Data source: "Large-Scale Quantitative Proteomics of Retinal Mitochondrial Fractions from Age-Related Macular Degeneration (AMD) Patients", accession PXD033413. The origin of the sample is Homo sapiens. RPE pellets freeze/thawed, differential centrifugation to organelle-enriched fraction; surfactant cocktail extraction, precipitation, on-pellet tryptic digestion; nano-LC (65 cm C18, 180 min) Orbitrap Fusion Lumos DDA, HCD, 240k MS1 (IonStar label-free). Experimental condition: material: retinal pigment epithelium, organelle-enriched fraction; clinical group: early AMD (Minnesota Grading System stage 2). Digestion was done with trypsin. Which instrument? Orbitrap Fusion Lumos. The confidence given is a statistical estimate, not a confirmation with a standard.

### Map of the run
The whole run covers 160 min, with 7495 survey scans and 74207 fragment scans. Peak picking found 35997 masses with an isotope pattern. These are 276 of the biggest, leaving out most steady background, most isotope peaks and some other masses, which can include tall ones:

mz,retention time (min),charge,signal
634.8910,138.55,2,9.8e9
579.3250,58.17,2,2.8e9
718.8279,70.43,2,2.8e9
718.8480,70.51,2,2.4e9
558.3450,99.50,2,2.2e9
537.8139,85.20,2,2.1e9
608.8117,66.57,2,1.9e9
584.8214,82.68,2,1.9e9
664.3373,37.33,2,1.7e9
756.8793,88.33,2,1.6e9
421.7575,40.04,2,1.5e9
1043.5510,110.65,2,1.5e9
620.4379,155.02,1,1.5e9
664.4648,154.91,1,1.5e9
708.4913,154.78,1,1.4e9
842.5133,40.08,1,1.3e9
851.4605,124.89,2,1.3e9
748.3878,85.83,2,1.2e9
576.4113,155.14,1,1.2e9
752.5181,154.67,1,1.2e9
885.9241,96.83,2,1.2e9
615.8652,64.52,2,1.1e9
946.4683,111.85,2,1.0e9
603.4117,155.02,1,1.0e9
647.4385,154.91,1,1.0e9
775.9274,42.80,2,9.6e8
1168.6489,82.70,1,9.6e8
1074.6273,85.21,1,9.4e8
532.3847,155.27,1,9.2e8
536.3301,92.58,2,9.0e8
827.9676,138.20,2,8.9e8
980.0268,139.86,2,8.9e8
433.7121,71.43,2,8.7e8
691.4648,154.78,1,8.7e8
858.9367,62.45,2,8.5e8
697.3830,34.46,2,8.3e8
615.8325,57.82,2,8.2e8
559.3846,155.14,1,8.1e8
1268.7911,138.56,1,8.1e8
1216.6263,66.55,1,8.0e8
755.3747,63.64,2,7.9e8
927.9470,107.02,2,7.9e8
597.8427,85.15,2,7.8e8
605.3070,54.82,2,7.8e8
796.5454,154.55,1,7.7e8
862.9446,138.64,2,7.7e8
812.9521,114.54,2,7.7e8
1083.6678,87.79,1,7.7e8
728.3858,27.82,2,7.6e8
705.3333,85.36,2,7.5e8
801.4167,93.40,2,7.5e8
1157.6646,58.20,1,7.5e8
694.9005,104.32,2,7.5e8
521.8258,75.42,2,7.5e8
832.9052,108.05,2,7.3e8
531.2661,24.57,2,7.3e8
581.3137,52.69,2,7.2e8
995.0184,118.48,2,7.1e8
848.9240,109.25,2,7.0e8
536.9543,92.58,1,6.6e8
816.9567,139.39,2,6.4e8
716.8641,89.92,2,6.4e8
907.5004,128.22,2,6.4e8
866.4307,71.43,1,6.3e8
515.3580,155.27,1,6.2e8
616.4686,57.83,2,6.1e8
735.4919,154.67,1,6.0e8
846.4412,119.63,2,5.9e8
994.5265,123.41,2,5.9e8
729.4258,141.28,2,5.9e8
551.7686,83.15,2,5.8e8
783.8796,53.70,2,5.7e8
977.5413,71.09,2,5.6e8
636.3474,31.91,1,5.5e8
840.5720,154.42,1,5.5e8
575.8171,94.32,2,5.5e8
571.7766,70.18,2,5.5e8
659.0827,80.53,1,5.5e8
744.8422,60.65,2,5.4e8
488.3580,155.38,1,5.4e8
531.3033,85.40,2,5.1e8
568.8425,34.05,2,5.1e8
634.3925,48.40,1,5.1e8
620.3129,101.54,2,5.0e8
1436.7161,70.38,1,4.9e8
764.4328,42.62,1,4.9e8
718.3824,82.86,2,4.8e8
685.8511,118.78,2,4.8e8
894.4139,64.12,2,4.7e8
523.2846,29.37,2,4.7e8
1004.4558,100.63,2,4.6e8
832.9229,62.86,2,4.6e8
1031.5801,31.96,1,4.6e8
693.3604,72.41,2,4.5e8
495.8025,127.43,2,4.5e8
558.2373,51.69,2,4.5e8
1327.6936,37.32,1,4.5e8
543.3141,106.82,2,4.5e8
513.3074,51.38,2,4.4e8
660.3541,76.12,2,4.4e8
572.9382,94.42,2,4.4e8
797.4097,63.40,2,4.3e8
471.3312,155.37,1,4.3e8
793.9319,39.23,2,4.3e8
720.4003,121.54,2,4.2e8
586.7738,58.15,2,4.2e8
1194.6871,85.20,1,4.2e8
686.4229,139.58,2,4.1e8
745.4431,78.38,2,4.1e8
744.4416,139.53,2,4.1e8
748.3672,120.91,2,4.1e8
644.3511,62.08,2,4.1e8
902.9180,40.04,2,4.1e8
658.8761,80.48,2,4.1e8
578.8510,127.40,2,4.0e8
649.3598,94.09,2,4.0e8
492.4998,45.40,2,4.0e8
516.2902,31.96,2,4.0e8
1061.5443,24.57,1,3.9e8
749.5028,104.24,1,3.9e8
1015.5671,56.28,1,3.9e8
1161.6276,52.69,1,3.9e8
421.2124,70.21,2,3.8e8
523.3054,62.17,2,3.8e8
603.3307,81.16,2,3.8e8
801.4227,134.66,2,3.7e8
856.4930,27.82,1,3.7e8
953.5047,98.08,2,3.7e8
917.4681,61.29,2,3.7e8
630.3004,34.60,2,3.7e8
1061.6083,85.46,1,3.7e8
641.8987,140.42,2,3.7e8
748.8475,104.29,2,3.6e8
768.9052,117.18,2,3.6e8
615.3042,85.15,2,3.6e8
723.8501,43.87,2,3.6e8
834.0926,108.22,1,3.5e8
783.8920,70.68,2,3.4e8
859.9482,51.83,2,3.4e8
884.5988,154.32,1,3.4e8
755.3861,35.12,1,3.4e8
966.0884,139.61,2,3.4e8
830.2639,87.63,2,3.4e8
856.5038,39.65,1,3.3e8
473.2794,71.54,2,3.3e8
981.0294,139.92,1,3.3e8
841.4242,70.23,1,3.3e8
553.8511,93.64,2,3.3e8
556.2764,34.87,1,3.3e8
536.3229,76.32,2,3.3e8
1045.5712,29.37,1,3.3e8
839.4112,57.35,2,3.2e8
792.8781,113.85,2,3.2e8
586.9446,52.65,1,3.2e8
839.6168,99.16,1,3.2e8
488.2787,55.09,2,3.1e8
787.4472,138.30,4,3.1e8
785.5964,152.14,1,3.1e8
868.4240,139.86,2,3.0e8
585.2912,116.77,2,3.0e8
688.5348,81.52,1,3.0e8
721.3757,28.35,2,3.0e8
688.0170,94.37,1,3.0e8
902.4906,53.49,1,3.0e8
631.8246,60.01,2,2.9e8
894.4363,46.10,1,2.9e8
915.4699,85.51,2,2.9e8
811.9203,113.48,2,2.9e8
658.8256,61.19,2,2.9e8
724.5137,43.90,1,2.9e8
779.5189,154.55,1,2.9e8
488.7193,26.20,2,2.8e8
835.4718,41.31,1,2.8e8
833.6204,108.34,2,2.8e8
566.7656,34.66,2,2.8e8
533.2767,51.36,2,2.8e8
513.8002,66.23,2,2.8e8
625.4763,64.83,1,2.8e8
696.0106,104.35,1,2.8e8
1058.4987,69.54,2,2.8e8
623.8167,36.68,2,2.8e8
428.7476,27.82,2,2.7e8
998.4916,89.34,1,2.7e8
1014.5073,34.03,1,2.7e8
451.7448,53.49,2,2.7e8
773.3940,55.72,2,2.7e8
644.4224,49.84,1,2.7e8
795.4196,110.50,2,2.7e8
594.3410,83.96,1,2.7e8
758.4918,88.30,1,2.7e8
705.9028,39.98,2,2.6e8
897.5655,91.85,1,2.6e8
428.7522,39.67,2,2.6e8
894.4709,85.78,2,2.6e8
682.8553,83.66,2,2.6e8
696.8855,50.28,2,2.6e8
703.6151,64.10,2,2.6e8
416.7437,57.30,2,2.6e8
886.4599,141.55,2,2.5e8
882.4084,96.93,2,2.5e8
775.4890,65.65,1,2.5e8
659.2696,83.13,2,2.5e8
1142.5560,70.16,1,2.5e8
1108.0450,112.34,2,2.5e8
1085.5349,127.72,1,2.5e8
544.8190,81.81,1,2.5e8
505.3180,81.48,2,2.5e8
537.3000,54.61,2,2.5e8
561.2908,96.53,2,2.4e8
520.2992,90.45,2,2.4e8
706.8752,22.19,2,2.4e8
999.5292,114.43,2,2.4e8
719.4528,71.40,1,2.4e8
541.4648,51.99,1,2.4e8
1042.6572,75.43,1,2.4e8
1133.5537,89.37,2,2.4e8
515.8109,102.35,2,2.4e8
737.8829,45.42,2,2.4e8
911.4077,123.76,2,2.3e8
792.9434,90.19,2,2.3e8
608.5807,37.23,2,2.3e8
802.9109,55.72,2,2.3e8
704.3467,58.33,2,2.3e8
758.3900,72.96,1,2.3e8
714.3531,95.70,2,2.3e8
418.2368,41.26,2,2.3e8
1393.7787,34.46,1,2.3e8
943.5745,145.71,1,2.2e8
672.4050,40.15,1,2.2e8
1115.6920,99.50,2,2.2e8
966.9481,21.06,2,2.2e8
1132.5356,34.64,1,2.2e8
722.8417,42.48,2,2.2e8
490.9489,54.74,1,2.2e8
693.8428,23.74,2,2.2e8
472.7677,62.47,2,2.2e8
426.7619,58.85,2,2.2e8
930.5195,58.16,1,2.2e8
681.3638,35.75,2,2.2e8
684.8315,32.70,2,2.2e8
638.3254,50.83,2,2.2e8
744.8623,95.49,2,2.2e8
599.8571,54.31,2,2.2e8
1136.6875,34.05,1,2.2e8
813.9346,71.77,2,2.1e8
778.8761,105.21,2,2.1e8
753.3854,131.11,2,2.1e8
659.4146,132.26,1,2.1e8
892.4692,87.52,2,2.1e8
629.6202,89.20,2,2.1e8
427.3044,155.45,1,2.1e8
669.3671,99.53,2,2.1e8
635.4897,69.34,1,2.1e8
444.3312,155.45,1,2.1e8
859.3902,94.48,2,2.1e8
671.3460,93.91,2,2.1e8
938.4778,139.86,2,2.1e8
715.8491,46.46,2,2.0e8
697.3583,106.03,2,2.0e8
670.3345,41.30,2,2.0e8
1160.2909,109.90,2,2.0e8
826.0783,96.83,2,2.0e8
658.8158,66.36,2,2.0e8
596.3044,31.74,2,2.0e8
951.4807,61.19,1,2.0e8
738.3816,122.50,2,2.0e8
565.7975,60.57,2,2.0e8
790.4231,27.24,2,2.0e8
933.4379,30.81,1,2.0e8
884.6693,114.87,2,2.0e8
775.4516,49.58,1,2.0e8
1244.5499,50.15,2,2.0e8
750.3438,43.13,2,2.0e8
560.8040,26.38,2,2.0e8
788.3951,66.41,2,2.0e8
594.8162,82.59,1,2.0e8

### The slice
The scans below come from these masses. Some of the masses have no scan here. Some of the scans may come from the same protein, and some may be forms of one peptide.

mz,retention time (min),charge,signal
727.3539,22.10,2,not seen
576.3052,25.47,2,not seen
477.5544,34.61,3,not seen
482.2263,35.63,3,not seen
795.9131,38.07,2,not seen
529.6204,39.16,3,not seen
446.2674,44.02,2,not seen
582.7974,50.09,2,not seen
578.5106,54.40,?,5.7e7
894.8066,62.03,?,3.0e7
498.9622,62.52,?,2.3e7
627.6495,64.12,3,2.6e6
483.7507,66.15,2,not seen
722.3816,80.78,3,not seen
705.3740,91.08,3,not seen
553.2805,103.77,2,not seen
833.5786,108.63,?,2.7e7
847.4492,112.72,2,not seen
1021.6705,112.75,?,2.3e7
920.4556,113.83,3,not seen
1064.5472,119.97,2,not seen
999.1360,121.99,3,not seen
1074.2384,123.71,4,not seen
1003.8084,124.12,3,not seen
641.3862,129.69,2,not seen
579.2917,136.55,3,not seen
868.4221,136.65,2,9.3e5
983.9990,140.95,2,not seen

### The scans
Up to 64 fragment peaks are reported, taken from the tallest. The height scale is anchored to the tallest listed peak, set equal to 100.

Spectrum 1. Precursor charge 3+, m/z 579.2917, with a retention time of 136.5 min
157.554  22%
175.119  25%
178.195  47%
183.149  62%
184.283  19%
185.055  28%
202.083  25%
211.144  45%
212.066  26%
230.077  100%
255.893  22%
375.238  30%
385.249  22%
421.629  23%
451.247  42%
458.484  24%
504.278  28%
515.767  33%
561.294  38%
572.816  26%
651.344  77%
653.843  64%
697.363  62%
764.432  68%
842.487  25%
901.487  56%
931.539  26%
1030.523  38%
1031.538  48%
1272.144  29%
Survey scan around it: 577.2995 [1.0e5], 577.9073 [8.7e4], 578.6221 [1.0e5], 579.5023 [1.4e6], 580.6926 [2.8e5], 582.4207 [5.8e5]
Match: DNLSYIEHIFEISR, probability 0.99
Source protein: Astrocytic phosphoprotein PEA-15 (PEA15, Q15121)
Matched peaks: b_2 at 230.077, y_5 at 651.344, y_6 at 764.432, y_10(2+) at 653.843, y_11(2+) at 697.363, y_7 at 901.487, y_7(2+) at 451.247, y_8 at 1030.523, y_8(2+) at 515.767, y_3 at 375.238, y_4 at 504.278, b_2-H2O at 212.066, y_1 at 175.119, a_2 at 202.083

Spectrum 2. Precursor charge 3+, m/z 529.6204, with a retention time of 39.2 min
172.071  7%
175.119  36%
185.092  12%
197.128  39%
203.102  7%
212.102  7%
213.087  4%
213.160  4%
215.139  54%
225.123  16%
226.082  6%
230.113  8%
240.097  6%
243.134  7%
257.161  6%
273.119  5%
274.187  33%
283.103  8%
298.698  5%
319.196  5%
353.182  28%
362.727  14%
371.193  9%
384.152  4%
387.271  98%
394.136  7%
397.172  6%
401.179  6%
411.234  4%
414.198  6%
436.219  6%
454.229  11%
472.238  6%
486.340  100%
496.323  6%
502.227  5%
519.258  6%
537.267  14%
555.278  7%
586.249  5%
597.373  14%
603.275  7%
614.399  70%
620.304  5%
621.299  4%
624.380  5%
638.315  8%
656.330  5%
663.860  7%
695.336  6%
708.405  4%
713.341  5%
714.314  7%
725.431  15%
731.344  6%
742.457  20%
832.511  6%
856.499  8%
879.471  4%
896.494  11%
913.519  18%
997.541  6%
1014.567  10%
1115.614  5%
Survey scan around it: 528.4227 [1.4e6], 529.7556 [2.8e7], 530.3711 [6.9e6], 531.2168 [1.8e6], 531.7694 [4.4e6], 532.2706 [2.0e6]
Match: EIQTTTGNQQVLVR, probability 0.99
Source protein: Retinol dehydrogenase 11 (RDH11, Q8TC12)
Matched peaks: y_4 at 486.340, y_3 at 387.271, y_5 at 614.399, a_2 at 215.139, y_1 at 175.119, y_2 at 274.187, b_3-H2O at 353.182, y_6 at 742.457, y_8 at 913.519, b_2-H2O at 225.123, y_6-NH3 at 725.431, y_5-NH3 at 597.373, TT-H2O internal at 185.092, y_8-NH3 at 896.494, b_4-H2O at 454.229, y_9 at 1014.567, b_3 at 371.193, QT internal at 230.113, y_7 at 856.499, b_2 at 243.134, b_5-H2O at 555.278, TT internal at 203.102, QT-H2O internal at 212.102, GN internal at 172.071, y_12-H2O(2+) at 663.860, y_9-NH3 at 997.541, TGNQ internal at 401.179, y_2-NH3 at 257.161, b_4 at 472.238, b_6-H2O at 656.330, y_10 at 1115.614, TGN internal at 273.119, b_7-H2O at 713.341, VL internal at 213.160

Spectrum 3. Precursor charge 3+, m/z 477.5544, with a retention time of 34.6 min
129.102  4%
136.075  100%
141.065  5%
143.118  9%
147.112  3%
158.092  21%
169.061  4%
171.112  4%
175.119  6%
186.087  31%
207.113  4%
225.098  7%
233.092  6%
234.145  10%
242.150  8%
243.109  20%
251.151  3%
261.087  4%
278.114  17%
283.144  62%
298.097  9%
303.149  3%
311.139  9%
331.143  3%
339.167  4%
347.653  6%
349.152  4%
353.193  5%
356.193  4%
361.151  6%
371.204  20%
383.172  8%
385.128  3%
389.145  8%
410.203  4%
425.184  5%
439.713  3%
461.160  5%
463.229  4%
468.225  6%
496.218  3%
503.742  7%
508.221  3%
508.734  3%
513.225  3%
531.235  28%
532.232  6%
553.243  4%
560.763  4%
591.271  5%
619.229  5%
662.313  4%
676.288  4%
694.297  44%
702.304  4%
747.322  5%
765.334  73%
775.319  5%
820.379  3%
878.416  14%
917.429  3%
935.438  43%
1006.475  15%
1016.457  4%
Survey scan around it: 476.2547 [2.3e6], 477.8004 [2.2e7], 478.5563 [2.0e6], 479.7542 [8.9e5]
Match: FYNAGLAYC[+57.0215]HSK, probability 0.99
Source protein: Retinol dehydrogenase 11 (RDH11, Q8TC12)
Matched peaks: imm. Y at 136.075, y_6 at 765.334, a_2 at 283.144, y_5 at 694.297, y_8 at 935.438, NA internal at 186.087, y_4 at 531.235, NA-CO internal at 158.092, y_3 at 371.204, NAG internal at 243.109, YN internal at 278.114, y_9 at 1006.475, y_7 at 878.416, y_2 at 234.145, GL-CO internal at 143.118, C[+57.0215]H internal at 298.097, b_2 at 311.139, y_6(2+) at 383.172, AGL internal at 242.150, y_9(2+) at 503.742, HS internal at 225.098, y_5(2+) at 347.653, y_8(2+) at 468.225, y_6-H2O at 747.322, y_3-H2O at 353.193, YC[+57.0215]H internal at 461.160, b_3 at 425.184, YNA internal at 349.152, NAGL internal at 356.193, b_5 at 553.243, y_10(2+) at 560.763, y_1-H2O at 129.102, GL internal at 171.112, y_5-H2O at 676.288, y_7(2+) at 439.713, y_8-H2O at 917.429, LAYC[+57.0215] internal at 508.221, y_1 at 147.112, y_4-H2O at 513.225, b_4 at 496.218, C[+57.0215]HS internal at 385.128

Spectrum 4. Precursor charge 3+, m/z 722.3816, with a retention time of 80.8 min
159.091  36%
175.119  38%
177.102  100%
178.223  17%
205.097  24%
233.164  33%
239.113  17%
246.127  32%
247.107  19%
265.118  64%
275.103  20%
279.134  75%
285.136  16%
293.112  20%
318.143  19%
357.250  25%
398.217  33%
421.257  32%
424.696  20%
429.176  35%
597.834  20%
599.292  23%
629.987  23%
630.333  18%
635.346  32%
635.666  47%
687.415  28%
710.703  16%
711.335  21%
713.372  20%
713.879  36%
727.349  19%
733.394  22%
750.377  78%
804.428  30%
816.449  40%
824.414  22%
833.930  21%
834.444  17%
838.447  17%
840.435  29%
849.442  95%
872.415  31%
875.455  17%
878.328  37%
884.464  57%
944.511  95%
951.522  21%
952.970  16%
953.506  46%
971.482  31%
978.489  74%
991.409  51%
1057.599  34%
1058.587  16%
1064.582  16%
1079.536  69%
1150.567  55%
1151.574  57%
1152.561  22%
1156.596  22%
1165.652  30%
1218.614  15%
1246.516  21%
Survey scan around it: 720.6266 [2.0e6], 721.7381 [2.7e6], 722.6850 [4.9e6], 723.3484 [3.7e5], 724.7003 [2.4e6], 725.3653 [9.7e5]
Match: LFHTETLEHLQEINIATR, probability 0.90
Source protein: Rho guanine nucleotide exchange factor 10-like protein (ARHGEF10L, Q9HCE6)
Matched peaks: y_8 at 944.511, y_15(2+) at 884.464, y_16(3+) at 635.666, y_7 at 816.449, y_1 at 175.119, y_9 at 1057.599, a_2 at 233.164, b_3 at 398.217, b_8 at 971.482, y_6 at 687.415, b_6-H2O at 711.335, y_14(2+) at 833.930, y_10(2+) at 597.834, y_15-H2O(2+) at 875.455

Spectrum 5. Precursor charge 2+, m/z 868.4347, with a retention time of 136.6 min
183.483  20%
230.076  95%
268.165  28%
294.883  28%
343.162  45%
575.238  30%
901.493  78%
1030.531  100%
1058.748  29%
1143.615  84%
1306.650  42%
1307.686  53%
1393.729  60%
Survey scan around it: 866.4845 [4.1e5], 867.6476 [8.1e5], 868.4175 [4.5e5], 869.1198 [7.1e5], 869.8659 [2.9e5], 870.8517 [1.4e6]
Same neutral mass as scan 1, in a different charge state and at about the same time. Recurring here: scan 1's b_2, y_7 and y_8.
Match: DNLSYIEHIFEISR, probability 0.90
Source protein: Astrocytic phosphoprotein PEA-15 (PEA15, Q15121)
Matched peaks: y_8 at 1030.531, b_2 at 230.076, y_9 at 1143.615, y_7 at 901.493, y_11 at 1393.729, b_3 at 343.162, b_5-H2O at 575.238

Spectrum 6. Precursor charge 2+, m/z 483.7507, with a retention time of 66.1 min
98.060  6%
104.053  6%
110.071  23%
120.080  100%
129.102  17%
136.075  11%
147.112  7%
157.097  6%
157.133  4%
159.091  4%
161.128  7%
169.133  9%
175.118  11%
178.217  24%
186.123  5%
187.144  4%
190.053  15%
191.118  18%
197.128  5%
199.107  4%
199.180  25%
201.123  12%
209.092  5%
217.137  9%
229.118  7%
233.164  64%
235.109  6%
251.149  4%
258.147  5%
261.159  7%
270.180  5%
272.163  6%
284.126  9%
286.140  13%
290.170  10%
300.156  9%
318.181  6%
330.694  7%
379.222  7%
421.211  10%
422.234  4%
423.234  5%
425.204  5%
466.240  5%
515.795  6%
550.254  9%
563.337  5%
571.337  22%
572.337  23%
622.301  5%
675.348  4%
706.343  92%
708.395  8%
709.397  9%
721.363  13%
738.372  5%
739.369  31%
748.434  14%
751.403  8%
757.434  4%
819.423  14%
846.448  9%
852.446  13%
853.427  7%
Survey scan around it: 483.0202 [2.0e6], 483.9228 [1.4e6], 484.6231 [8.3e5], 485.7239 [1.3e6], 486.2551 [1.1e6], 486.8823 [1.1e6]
Match: FLGVEME[+14.0157]K, probability 0.90
Source protein: Ras GTPase-activating-like protein IQGAP2 (IQGAP2, Q13576)
Matched peaks: imm. F at 120.080, y_6 at 706.343, a_2 at 233.164, y_1-H2O at 129.102, y_7 at 819.423, GVE internal at 286.140, y_2 at 290.170, y_3 at 421.211, y_4 at 550.254, b_2 at 261.159, y_1 at 147.112, imm. M at 104.053, b_3 at 318.181, y_2-H2O at 272.163, LGV internal at 270.180

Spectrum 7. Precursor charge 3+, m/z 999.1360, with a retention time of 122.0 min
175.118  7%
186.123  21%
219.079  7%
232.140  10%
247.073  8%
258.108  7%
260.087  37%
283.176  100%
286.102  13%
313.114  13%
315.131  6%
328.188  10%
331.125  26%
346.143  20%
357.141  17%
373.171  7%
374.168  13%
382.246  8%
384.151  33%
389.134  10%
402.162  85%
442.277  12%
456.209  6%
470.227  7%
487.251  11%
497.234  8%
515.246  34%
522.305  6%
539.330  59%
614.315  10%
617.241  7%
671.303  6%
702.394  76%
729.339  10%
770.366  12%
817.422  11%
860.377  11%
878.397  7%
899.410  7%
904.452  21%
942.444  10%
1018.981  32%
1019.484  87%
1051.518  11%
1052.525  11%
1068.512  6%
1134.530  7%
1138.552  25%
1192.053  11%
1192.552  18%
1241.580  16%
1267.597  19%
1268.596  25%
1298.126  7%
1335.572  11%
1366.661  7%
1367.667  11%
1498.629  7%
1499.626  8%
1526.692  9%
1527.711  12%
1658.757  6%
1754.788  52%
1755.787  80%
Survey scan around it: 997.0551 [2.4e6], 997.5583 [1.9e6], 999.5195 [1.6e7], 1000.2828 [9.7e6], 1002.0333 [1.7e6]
Match: SGDAAIVDMVPGKPMC[+57.0215]VESFSDYPPLGR, probability 0.99
Source protein: Elongation factor 1-alpha 1 (EEF1A1, P68104) (or a close relative)
Matched peaks: PGK internal at 283.176, b_5 at 402.162, y_15 M+1 at 1755.787, y_6 at 702.394, y_5 at 539.330, y_15 at 1754.788, b_3 at 260.087, b_6 at 515.246, b_5-H2O at 384.151, y_18(2+) at 1018.981, b_4 at 331.125, y_11 M+1 at 1268.596, y_10 at 1138.552, y_8 at 904.452, GK internal at 186.123, VDM internal at 346.143, y_11 at 1267.597, a_5 at 374.168, b_4-H2O at 313.114, y_4 at 442.277, a_6 at 487.251, b_9 at 860.377, y_9 M+1 at 1052.525, y_12 M+1 at 1367.667, y_9 at 1051.518, y_7 at 817.422, IVD internal at 328.188, b_7 at 614.315, PMC[+57.0215] internal at 389.134, b_8 at 729.339, y_2 at 232.140, y_13 at 1526.692, b_6-H2O at 497.234, DM internal at 247.073, VPGK internal at 382.246, y_12 at 1366.661, DAA internal at 258.108, PMC[+57.0215]VE internal at 617.241, y_1 at 175.118, DM-CO internal at 219.079, y_5-NH3 at 522.305, y_19(2+) at 1068.512, GDAA internal at 315.131, PGKPMC[+57.0215] internal at 671.303

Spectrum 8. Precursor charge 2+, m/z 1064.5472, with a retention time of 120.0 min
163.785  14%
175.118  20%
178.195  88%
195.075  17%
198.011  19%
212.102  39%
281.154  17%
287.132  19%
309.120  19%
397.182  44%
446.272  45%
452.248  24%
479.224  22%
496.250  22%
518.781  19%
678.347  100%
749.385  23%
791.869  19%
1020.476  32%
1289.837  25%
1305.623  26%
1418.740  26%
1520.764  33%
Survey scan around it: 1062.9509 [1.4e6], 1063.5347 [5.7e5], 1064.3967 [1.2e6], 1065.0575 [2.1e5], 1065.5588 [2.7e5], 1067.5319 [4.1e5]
Match: not identified

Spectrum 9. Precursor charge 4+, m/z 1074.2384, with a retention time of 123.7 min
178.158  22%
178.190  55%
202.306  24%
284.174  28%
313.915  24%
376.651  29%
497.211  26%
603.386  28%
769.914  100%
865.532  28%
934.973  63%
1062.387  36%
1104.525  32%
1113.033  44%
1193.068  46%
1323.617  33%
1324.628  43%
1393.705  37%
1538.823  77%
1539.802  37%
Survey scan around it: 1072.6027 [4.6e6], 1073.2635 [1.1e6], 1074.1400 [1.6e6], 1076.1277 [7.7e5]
Match: no peptide assigned

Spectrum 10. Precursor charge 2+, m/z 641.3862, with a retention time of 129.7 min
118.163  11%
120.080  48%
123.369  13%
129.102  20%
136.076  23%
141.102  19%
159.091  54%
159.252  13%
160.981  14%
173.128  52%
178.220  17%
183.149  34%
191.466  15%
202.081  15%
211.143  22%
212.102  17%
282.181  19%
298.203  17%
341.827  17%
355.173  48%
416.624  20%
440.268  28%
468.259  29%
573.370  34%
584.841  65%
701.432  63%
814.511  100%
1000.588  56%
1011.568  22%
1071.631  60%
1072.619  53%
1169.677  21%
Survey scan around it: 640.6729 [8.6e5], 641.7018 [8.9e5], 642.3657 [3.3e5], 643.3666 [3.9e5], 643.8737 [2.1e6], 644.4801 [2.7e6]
Match: IPAWLQGTLLR[+14.0157], probability 0.85
Source protein: Beta,beta-carotene 15,15'-dioxygenase (BCO1, Q9HAY6)
Matched peaks: y_7 at 814.511, y_10(2+) at 584.841, y_6 at 701.432, y_9 at 1071.631, y_8 at 1000.588, imm. W at 159.091, PAW internal at 355.173, y_5 at 573.370, a_2 at 183.149, b_4 at 468.259, b_2 at 211.143, b_3 at 282.181

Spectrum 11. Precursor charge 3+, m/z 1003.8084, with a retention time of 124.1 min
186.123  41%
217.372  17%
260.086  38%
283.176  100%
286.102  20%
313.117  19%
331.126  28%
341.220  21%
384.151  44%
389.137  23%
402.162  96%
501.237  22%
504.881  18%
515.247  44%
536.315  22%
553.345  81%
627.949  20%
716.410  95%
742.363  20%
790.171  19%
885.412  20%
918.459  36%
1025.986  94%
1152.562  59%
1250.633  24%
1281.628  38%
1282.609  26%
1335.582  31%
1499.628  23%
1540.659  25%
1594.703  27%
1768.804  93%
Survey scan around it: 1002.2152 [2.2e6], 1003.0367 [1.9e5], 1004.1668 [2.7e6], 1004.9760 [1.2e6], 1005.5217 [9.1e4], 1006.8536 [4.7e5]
Match: SGDAAIVDMVPGKPMC[+57.0215]VESFSDYPPLGR[+14.0157], probability 0.35
Source protein: Elongation factor 1-alpha 1 (EEF1A1, P68104) (or a close relative), if the peptide is right
Matched peaks: PGK internal at 283.176, b_5 at 402.162, y_6 at 716.410, y_18(2+) at 1025.986, y_15 at 1768.804, y_5 at 553.345, y_10 at 1152.562, b_5-H2O at 384.151, b_6 at 515.247, GK internal at 186.123, b_3 at 260.086, y_11 at 1281.628, y_8 at 918.459, b_4 at 331.126, y_5-NH3 at 536.315, b_4-H2O at 313.117

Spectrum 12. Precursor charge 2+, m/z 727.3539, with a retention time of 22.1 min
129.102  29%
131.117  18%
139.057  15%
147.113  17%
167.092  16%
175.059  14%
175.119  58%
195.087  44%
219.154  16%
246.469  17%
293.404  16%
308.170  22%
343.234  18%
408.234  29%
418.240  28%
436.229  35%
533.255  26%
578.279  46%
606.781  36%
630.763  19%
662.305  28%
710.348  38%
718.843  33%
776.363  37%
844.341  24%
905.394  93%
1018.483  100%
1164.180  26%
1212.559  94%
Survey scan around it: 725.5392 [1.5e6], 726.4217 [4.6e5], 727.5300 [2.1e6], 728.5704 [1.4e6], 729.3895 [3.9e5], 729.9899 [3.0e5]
Match: LQGHLENEDKDR, probability 0.99
Source protein: Biotin--protein ligase (HLCS, P50747)
Matched peaks: y_8 at 1018.483, y_10 at 1212.559, y_7 at 905.394, y_1 at 175.119, y_9(2+) at 578.279, GH internal at 195.087, y_6 at 776.363, y_10(2+) at 606.781, b_4 at 436.229, precursor-NH3(2+) at 718.843, a_4 at 408.234, y_5 at 662.305, y_3 at 418.240, GHL internal at 308.170, GH-CO internal at 167.092

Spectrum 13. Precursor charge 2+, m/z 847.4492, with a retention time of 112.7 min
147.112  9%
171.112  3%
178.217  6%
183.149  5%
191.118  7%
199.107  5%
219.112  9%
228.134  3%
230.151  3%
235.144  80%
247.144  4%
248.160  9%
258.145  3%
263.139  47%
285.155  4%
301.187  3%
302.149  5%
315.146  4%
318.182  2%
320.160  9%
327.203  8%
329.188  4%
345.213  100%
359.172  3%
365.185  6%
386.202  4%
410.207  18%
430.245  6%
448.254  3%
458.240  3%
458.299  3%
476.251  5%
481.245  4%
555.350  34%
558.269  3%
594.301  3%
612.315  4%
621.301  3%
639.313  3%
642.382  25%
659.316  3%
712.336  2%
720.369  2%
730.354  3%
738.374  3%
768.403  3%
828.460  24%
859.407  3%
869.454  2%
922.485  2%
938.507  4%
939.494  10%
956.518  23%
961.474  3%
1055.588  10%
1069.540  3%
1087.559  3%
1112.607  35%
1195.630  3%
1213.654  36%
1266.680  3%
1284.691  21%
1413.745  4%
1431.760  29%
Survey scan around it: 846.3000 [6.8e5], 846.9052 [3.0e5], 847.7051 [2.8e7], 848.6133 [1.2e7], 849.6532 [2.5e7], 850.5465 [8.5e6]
Match: YVFATGVQWSPIPTK, probability 0.99
Source protein: Beta,beta-carotene 15,15'-dioxygenase (BCO1, Q9HAY6)
Matched peaks: y_3 at 345.213, a_2 at 235.144, b_2 at 263.139, y_11 at 1213.654, y_10 at 1112.607, y_5 at 555.350, y_13 at 1431.760, y_6 at 642.382, y_7 at 828.460, y_8 at 956.518, y_12 at 1284.691, b_3 at 410.207, y_9 at 1055.588, y_8-NH3 at 939.494, y_2 at 248.160, FA internal at 219.112, y_1 at 147.112, FAT internal at 320.160, y_3-H2O at 327.203, FA-CO internal at 191.118, PT internal at 199.107, FAT-H2O internal at 302.149, b_4 at 481.245, VF internal at 247.144, y_8-H2O at 938.507, y_13-H2O at 1413.745, QW internal at 315.146, TGVQ internal at 386.202, GVQ internal at 285.155, b_6 at 639.313, b_6-H2O at 621.301, PT-CO internal at 171.112, TGV internal at 258.145, b_7 at 738.374, y_4 at 458.299, y_12-H2O at 1266.680, y_2-H2O at 230.151, VQ internal at 228.134, b_7-H2O at 720.369, VFA internal at 318.182

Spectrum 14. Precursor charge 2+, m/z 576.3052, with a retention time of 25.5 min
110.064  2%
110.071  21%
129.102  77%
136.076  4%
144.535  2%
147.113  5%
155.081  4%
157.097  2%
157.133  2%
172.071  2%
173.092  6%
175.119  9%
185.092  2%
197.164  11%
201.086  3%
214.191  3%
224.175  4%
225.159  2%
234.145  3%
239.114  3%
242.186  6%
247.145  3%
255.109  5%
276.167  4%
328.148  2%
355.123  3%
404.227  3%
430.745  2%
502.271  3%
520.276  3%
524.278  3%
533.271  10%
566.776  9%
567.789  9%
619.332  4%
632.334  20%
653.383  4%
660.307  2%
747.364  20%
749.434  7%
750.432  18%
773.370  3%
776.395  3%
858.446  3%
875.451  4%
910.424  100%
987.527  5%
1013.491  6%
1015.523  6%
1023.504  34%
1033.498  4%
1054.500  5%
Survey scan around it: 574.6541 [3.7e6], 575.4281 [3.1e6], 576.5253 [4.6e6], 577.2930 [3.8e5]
Match: KIYDVEQTR, probability 0.99
Source protein: Ras GTPase-activating-like protein IQGAP2 (IQGAP2, Q13576)
Matched peaks: y_7 at 910.424, y_8 at 1023.504, y_5 at 632.334, y_6 at 747.364, y_4 at 533.271, y_1 at 175.119, precursor-NH3(2+) at 567.789, b_2 at 242.186, imm. Y at 136.076, b_2-H2O at 224.175, y_2 at 276.167, a_2 at 214.191, y_3 at 404.227, b_4 at 520.276, b_4-H2O at 502.271, b_7-H2O at 858.446, b_2-NH3 at 225.159

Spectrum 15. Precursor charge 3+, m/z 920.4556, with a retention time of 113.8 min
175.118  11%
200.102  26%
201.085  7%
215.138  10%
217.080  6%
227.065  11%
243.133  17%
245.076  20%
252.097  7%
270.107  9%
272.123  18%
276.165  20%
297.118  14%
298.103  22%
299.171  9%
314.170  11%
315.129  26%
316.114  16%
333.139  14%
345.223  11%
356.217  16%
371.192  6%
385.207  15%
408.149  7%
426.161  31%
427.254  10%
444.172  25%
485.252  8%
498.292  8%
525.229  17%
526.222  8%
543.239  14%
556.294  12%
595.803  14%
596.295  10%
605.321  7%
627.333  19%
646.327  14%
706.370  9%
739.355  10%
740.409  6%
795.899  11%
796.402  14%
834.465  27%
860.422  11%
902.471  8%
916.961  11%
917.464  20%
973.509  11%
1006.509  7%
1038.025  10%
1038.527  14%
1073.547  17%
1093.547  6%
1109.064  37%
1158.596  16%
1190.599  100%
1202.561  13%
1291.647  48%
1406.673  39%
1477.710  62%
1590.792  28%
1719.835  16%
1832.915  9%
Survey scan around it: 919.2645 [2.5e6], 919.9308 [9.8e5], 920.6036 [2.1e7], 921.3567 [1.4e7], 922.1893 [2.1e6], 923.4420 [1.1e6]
Match: EDAQVAAEILEIADTPSGDKTSLETR, probability 0.99
Source protein: Annexin A6 (ANXA6, P08133)
Matched peaks: y_11 at 1190.599, y_14 at 1477.710, y_12 at 1291.647, y_13 at 1406.673, y_21(2+) at 1109.064, b_4-H2O at 426.161, y_15 at 1590.792, y_7 at 834.465, AQ internal at 200.102, DAQ internal at 315.129, b_4 at 444.172, b_3-H2O at 298.103, y_17(2+) M+1 at 917.464, b_2 at 245.076, y_2 at 276.165, AAE internal at 272.123, y_20(2+) at 1073.547, EI internal at 243.133, b_5-H2O at 525.229, y_22(2+) at 1158.596, y_16 at 1719.835, EIL internal at 356.217, b_3 at 316.114, AAEI internal at 385.207, y_11(2+) at 595.803, b_5 at 543.239, y_19(2+) M+1 at 1038.527, y_15(2+) M+1 at 796.402, y_12(2+) at 646.327, AEI internal at 314.170, y_1 at 175.118, y_16(2+) at 860.422, b_2-H2O at 227.065, y_17(2+) at 916.961, y_15(2+) at 795.899, y_18(2+) at 973.509, AEIL internal at 427.254, y_14(2+) at 739.355, y_19(2+) at 1038.025, EI-CO internal at 215.138, y_6 at 706.370, AQV internal at 299.171, y_17 at 1832.915, AE internal at 201.085, y_9 at 1006.509, y_5 at 605.321, a_2 at 217.080, y_10 at 1093.547, VAAE internal at 371.192

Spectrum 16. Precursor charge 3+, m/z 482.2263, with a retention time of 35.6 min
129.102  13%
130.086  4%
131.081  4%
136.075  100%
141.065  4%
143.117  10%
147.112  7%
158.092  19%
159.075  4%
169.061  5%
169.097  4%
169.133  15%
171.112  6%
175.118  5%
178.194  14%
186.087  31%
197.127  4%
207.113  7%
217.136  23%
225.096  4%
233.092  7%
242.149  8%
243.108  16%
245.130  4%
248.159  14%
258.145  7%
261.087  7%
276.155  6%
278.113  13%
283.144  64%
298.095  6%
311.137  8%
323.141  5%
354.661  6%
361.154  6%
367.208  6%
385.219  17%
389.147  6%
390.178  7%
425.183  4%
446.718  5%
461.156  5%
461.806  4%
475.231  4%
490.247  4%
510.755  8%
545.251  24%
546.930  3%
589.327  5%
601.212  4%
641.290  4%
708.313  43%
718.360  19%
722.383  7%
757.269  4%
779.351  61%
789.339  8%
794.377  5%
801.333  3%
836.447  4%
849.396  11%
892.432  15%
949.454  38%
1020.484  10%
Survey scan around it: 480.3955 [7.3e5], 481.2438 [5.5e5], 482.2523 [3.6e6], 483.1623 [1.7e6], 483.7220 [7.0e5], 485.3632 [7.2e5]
Against scan 3, the neutral mass is about 14.02 Da heavier. Recurring here: scan 3's b_2, b_3 and y_1. Moved by the same mass, divided by the ion's charge: that scan's y_4 to 545.251, y_5 to 708.313, y_5(2+) to 354.661, y_6 to 779.351, y_6(2+) to 390.178.
Match: FYNAGLAYC[+71.0371]HSK, probability 0.70
Source protein: Retinol dehydrogenase 11 (RDH11, Q8TC12), if the peptide is right
Matched peaks: imm. Y at 136.075, a_2 at 283.144, y_6 at 779.351, y_5 at 708.313, y_8 at 949.454, NA internal at 186.087, y_4 at 545.251, NA-CO internal at 158.092, NAG internal at 243.108, y_7 at 892.432, YN internal at 278.113, y_1-H2O at 129.102, y_9 at 1020.484, GL-CO internal at 143.117, AGL internal at 242.149, y_9(2+) at 510.755, b_2 at 311.137, y_6(2+) at 390.178, y_1 at 147.112, GL internal at 171.112, y_5(2+) at 354.661, y_7(2+) at 446.718, y_8(2+) at 475.231, y_1-NH3 at 130.086, b_3 at 425.183, HS internal at 225.096

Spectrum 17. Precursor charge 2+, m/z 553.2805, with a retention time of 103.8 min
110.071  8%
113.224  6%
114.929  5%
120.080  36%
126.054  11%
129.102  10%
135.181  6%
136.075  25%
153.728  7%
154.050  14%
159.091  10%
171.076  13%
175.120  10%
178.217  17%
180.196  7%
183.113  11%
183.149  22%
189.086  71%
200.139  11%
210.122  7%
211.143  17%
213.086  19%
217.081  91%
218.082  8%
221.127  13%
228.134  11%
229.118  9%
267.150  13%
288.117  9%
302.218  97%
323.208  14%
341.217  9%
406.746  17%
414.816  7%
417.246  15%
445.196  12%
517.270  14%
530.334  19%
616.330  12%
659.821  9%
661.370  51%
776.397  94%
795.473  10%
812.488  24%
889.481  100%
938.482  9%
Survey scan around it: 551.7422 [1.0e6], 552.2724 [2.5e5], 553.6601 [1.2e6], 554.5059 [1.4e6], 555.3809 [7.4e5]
Match: SELDMLDIR[+14.0157], probability 0.55; SELDMLD[+14.0157]IR, probability 0.10
Too few site-determining ions to place the modification firmly.
Source protein: Annexin A6 (ANXA6, P08133), if the peptide is right
Matched peaks, taking the likeliest candidate: y_7 at 889.481, y_2 at 302.218, y_6 at 776.397, b_2 at 217.081, a_2 at 189.086, y_5 at 661.370, y_4 at 530.334, y_3 at 417.246, b_4 at 445.196, LD internal at 229.118

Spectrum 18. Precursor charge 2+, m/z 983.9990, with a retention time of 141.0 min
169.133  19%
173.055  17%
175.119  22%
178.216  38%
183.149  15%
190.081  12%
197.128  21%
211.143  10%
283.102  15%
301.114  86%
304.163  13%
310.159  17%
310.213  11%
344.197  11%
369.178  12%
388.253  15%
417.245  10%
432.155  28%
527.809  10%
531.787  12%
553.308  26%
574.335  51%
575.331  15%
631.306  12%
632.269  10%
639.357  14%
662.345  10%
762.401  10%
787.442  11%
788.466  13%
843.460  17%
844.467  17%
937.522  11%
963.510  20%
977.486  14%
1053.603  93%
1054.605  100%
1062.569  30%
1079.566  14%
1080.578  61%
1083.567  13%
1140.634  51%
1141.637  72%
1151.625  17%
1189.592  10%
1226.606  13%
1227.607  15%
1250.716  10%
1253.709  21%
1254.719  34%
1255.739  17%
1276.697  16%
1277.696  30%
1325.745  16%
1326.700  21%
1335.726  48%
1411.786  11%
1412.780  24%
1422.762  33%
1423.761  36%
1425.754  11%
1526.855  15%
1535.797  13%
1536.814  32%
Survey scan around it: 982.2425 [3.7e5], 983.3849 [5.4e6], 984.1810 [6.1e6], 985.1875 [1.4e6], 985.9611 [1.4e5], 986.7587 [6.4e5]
Match: DGQMLSPSSLYTIWLQK, probability 0.99
Source protein: NBAS subunit of NRZ tethering complex (NBAS, A2RRP1)
Matched peaks: b_3 at 301.114, y_4 at 574.335, y_11 at 1335.726, y_12 M+1 at 1423.761, y_12 at 1422.762, b_4 at 432.155, b_2 at 173.055, y_3 at 388.253, b_3-H2O at 283.102, y_6 at 788.466, b_6 at 632.269

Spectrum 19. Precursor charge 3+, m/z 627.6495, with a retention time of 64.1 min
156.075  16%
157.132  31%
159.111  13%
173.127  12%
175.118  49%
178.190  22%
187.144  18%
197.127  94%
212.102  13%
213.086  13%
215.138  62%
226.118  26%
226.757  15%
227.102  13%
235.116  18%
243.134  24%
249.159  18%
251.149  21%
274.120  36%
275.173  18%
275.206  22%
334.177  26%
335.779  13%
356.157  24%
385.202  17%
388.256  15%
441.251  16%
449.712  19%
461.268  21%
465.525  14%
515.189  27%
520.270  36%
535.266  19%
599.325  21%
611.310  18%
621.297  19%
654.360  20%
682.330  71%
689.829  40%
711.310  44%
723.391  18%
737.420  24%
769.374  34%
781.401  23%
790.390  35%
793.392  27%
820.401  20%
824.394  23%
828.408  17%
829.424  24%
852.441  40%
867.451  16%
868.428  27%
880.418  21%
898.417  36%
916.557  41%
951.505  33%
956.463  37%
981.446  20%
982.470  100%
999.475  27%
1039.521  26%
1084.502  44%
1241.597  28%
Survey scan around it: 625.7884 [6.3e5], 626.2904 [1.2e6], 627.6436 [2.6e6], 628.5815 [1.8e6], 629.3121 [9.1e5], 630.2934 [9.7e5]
Match: ELFIHTEELDEHLQK, probability 0.99
Source protein: Spatacsin (SPG11, Q96JI7)
Matched peaks: a_2 at 215.138, b_7-H2O at 852.441, y_11(2+) at 689.829, y_6 at 769.374, y_10 at 1241.597, b_8 at 999.475, b_2 at 243.134, y_5 at 654.360, y_10(2+) at 621.297, y_2 at 275.173, b_6-H2O at 723.391, y_6(2+) at 385.202, y_14-H2O(2+) at 867.451, y_3 at 388.256

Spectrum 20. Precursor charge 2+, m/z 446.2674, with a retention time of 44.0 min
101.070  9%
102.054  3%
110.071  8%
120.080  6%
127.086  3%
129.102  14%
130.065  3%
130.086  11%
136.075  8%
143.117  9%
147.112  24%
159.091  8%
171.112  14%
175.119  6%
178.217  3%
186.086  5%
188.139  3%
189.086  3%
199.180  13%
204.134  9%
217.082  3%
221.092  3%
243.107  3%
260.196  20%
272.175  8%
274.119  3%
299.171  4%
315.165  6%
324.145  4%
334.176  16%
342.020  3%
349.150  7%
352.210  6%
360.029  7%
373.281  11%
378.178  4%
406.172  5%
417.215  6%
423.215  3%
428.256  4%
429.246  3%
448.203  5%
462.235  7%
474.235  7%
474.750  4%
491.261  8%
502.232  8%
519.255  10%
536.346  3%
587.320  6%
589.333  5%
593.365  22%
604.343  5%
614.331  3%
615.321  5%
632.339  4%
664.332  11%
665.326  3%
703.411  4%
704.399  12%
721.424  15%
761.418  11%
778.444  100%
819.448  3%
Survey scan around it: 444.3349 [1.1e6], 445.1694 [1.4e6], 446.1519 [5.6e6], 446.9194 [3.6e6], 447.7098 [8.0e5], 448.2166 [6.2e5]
Match: IGQGYLIK, probability 0.99
Source protein: Large ribosomal subunit protein uL3 (RPL3, P39023)
Matched peaks: y_7 at 778.444, y_1 at 147.112, y_5 at 593.365, y_2 at 260.196, GYL internal at 334.176, y_6 at 721.424, b_2 at 171.112, y_1-H2O at 129.102, y_6-NH3 at 704.399, y_3 at 373.281, y_7-NH3 at 761.418, y_1-NH3 at 130.086, b_5 at 519.255, a_2 at 143.117, imm. Q at 101.070, b_5-NH3 at 502.232, a_5 at 491.261, imm. Y at 136.075, QGYL internal at 462.235, QGY internal at 349.150, a_6 at 604.343, GQ internal at 186.086, GQGY internal at 406.172, b_3 at 299.171, b_6 at 632.339, b_6-H2O at 614.331, y_4 at 536.346, GQG internal at 243.107, GY internal at 221.092

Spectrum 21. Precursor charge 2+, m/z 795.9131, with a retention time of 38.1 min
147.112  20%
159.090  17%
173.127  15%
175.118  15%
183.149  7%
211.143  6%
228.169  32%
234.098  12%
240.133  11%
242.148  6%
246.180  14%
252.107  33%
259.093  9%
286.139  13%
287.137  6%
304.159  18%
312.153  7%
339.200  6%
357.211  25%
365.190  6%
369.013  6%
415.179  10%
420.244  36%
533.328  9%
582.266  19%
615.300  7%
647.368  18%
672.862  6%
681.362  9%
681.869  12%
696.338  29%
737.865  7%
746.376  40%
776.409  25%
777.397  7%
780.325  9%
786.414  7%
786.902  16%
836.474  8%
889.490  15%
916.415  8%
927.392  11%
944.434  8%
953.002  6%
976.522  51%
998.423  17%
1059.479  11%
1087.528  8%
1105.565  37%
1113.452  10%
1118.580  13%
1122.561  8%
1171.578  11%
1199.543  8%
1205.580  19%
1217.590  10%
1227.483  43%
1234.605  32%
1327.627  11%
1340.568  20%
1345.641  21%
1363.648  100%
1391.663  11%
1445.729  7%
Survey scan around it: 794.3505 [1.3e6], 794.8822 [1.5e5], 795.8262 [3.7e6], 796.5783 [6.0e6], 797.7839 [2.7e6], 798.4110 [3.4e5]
Match: VKEEESLENISSVK, probability 0.99
Source protein: Rab3 GTPase-activating protein catalytic subunit (RAB3GAP1, Q15042)
Matched peaks: y_12 at 1363.648, y_9 at 976.522, y_13(2+) at 746.376, y_10 at 1105.565, y_4 at 420.244, y_11 at 1234.605, b_2 at 228.169, y_7 at 776.409, b_3 at 357.211, b_12 at 1345.641, y_1 at 147.112, y_6 at 647.368, precursor-H2O(2+) at 786.902, y_8 at 889.490, y_2 at 246.180, b_12-H2O at 1327.627, b_10 at 1171.578, y_11-NH3 at 1217.590, y_5 at 533.328, EE internal at 259.093, y_13-NH3(2+) at 737.865, b_5 at 615.300, b_2-NH3 at 211.143, b_3-H2O at 339.200
Apparently also in the isolation window: GGHINDAFMTEDER/2 at m/z 796.34, with y_1 at 175.118, b_3 at 252.107, y_2 at 304.159, b_4 at 365.190, y_8 at 998.423, y_9 at 1113.452, y_10 at 1227.483, y_11 at 1340.568

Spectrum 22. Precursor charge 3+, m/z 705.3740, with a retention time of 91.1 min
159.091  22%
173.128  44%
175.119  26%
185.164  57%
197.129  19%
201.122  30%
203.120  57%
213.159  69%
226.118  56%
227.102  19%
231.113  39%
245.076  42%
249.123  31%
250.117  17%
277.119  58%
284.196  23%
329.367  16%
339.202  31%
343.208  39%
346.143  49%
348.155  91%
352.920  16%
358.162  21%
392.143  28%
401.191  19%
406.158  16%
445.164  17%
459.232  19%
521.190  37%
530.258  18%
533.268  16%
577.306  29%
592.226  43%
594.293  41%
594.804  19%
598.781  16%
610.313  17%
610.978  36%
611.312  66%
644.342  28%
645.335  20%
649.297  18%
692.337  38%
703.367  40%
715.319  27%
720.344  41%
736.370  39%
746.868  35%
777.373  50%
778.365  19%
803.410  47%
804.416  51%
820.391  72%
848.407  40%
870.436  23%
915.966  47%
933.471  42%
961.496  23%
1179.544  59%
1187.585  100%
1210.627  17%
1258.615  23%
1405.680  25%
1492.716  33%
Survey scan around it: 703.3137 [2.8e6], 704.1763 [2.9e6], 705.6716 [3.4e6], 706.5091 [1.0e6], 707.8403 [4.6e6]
Match: VLAPQISFAPEIASEEERK, probability 0.99
Source protein: Ribosyldihydronicotinamide dehydrogenase [quinone] (NQO2, P16083)
Matched peaks: y_10 at 1187.585, b_2 at 213.159, y_16(3+) M+1 at 611.312, a_2 at 185.164, y_6 at 777.373, y_14(2+) at 803.410, y_16(2+) at 915.966, y_10(2+) at 594.293, y_7 at 848.407, y_16(3+) at 610.978, y_13(2+) at 746.868, y_13 at 1492.716, PQI internal at 339.202, PQISFA internal at 644.342, y_12 at 1405.680, b_3 at 284.196, y_8 at 961.496, y_11 at 1258.615

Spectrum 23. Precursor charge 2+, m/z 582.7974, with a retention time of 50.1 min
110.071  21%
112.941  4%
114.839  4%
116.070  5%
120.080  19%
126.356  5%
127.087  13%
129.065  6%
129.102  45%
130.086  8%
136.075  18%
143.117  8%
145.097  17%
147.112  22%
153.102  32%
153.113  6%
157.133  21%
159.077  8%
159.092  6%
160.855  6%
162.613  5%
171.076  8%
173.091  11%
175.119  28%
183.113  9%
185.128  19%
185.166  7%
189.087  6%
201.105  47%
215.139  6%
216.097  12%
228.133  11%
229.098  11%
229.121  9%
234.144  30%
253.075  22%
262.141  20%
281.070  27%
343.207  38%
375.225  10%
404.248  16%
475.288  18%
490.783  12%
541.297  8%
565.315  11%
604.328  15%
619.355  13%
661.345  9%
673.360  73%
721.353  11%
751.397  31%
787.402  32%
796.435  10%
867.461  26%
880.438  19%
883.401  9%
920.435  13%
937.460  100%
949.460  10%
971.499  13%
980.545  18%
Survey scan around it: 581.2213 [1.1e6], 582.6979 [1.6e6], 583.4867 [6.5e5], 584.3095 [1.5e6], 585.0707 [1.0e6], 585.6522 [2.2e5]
Match: AGVGEFEAGISK, probability 0.99
Source protein: Elongation factor 1-alpha 1 (EEF1A1, P68104) (or a close relative)
Matched peaks: y_9 at 937.460, y_1-H2O at 129.102, y_7 at 751.397, y_2 at 234.144, y_1 at 147.112, imm. F at 120.080, y_8 at 880.438, y_5 at 475.288, y_4 at 404.248, y_6 at 604.328, y_9-NH3 at 920.435, b_3 at 228.133, y_1-NH3 at 130.086, b_2 at 129.065

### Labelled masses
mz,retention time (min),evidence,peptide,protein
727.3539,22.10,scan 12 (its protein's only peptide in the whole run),LQGHLENEDKDR,HLCS (rests on one peptide)
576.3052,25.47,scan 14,KIYDVEQTR,IQGAP2
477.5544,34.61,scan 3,FYNAGLAYC[+57.0215]HSK,RDH11
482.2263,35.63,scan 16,FYNAGLAYC[+71.0371]HSK (uncertain),"RDH11, if the peptide is right"
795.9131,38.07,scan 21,VKEEESLENISSVK,RAB3GAP1
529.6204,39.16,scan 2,EIQTTTGNQQVLVR,RDH11
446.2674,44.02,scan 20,IGQGYLIK,RPL3
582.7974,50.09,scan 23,AGVGEFEAGISK,EEF1A1 (or a close relative)
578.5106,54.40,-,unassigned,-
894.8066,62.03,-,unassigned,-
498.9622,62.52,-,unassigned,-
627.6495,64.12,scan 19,ELFIHTEELDEHLQK,SPG11
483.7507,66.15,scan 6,FLGVEME[+14.0157]K,IQGAP2
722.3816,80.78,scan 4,LFHTETLEHLQEINIATR,ARHGEF10L
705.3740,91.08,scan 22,VLAPQISFAPEIASEEERK,NQO2
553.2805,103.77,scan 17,SELDMLDIR[+14.0157] (uncertain),"ANXA6, if the peptide is right"
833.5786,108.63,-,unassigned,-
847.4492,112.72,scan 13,YVFATGVQWSPIPTK,BCO1
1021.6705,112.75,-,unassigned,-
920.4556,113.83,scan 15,EDAQVAAEILEIADTPSGDKTSLETR,ANXA6
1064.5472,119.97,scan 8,unassigned,-
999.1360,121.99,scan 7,SGDAAIVDMVPGKPMC[+57.0215]VESFSDYPPLGR,EEF1A1 (or a close relative)
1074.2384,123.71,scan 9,unassigned,-
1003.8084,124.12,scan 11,SGDAAIVDMVPGKPMC[+57.0215]VESFSDYPPLGR[+14.0157] (only a guess),"EEF1A1 (or a close relative), if the peptide is right"
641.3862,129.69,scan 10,IPAWLQGTLLR[+14.0157],BCO1
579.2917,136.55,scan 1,DNLSYIEHIFEISR,PEA15
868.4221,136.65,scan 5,DNLSYIEHIFEISR,PEA15
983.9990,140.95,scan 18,DGQMLSPSSLYTIWLQK,NBAS

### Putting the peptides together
- Scans 2 and 3: 2 peptides of Retinol dehydrogenase 11 (RDH11, Q8TC12). These scans cover residues 84-97 and 195-206 of its 318 residues. Scan 16 may belong here too.
- Scans 6 and 14: 2 peptides of Ras GTPase-activating-like protein IQGAP2 (IQGAP2, Q13576). These scans cover residues 91-99 and 1525-1532 of its 1575 residues.
- Scans 7 and 23: 2 peptides of Elongation factor 1-alpha 1 (EEF1A1, P68104). These scans cover residues 118-129 and 396-423 of its 462 residues. Each could also come from a close relative. Scan 11 may belong here too.
- Scans 10 and 13: 2 peptides of Beta,beta-carotene 15,15'-dioxygenase (BCO1, Q9HAY6). These scans cover residues 24-34 and 420-434 of its 547 residues.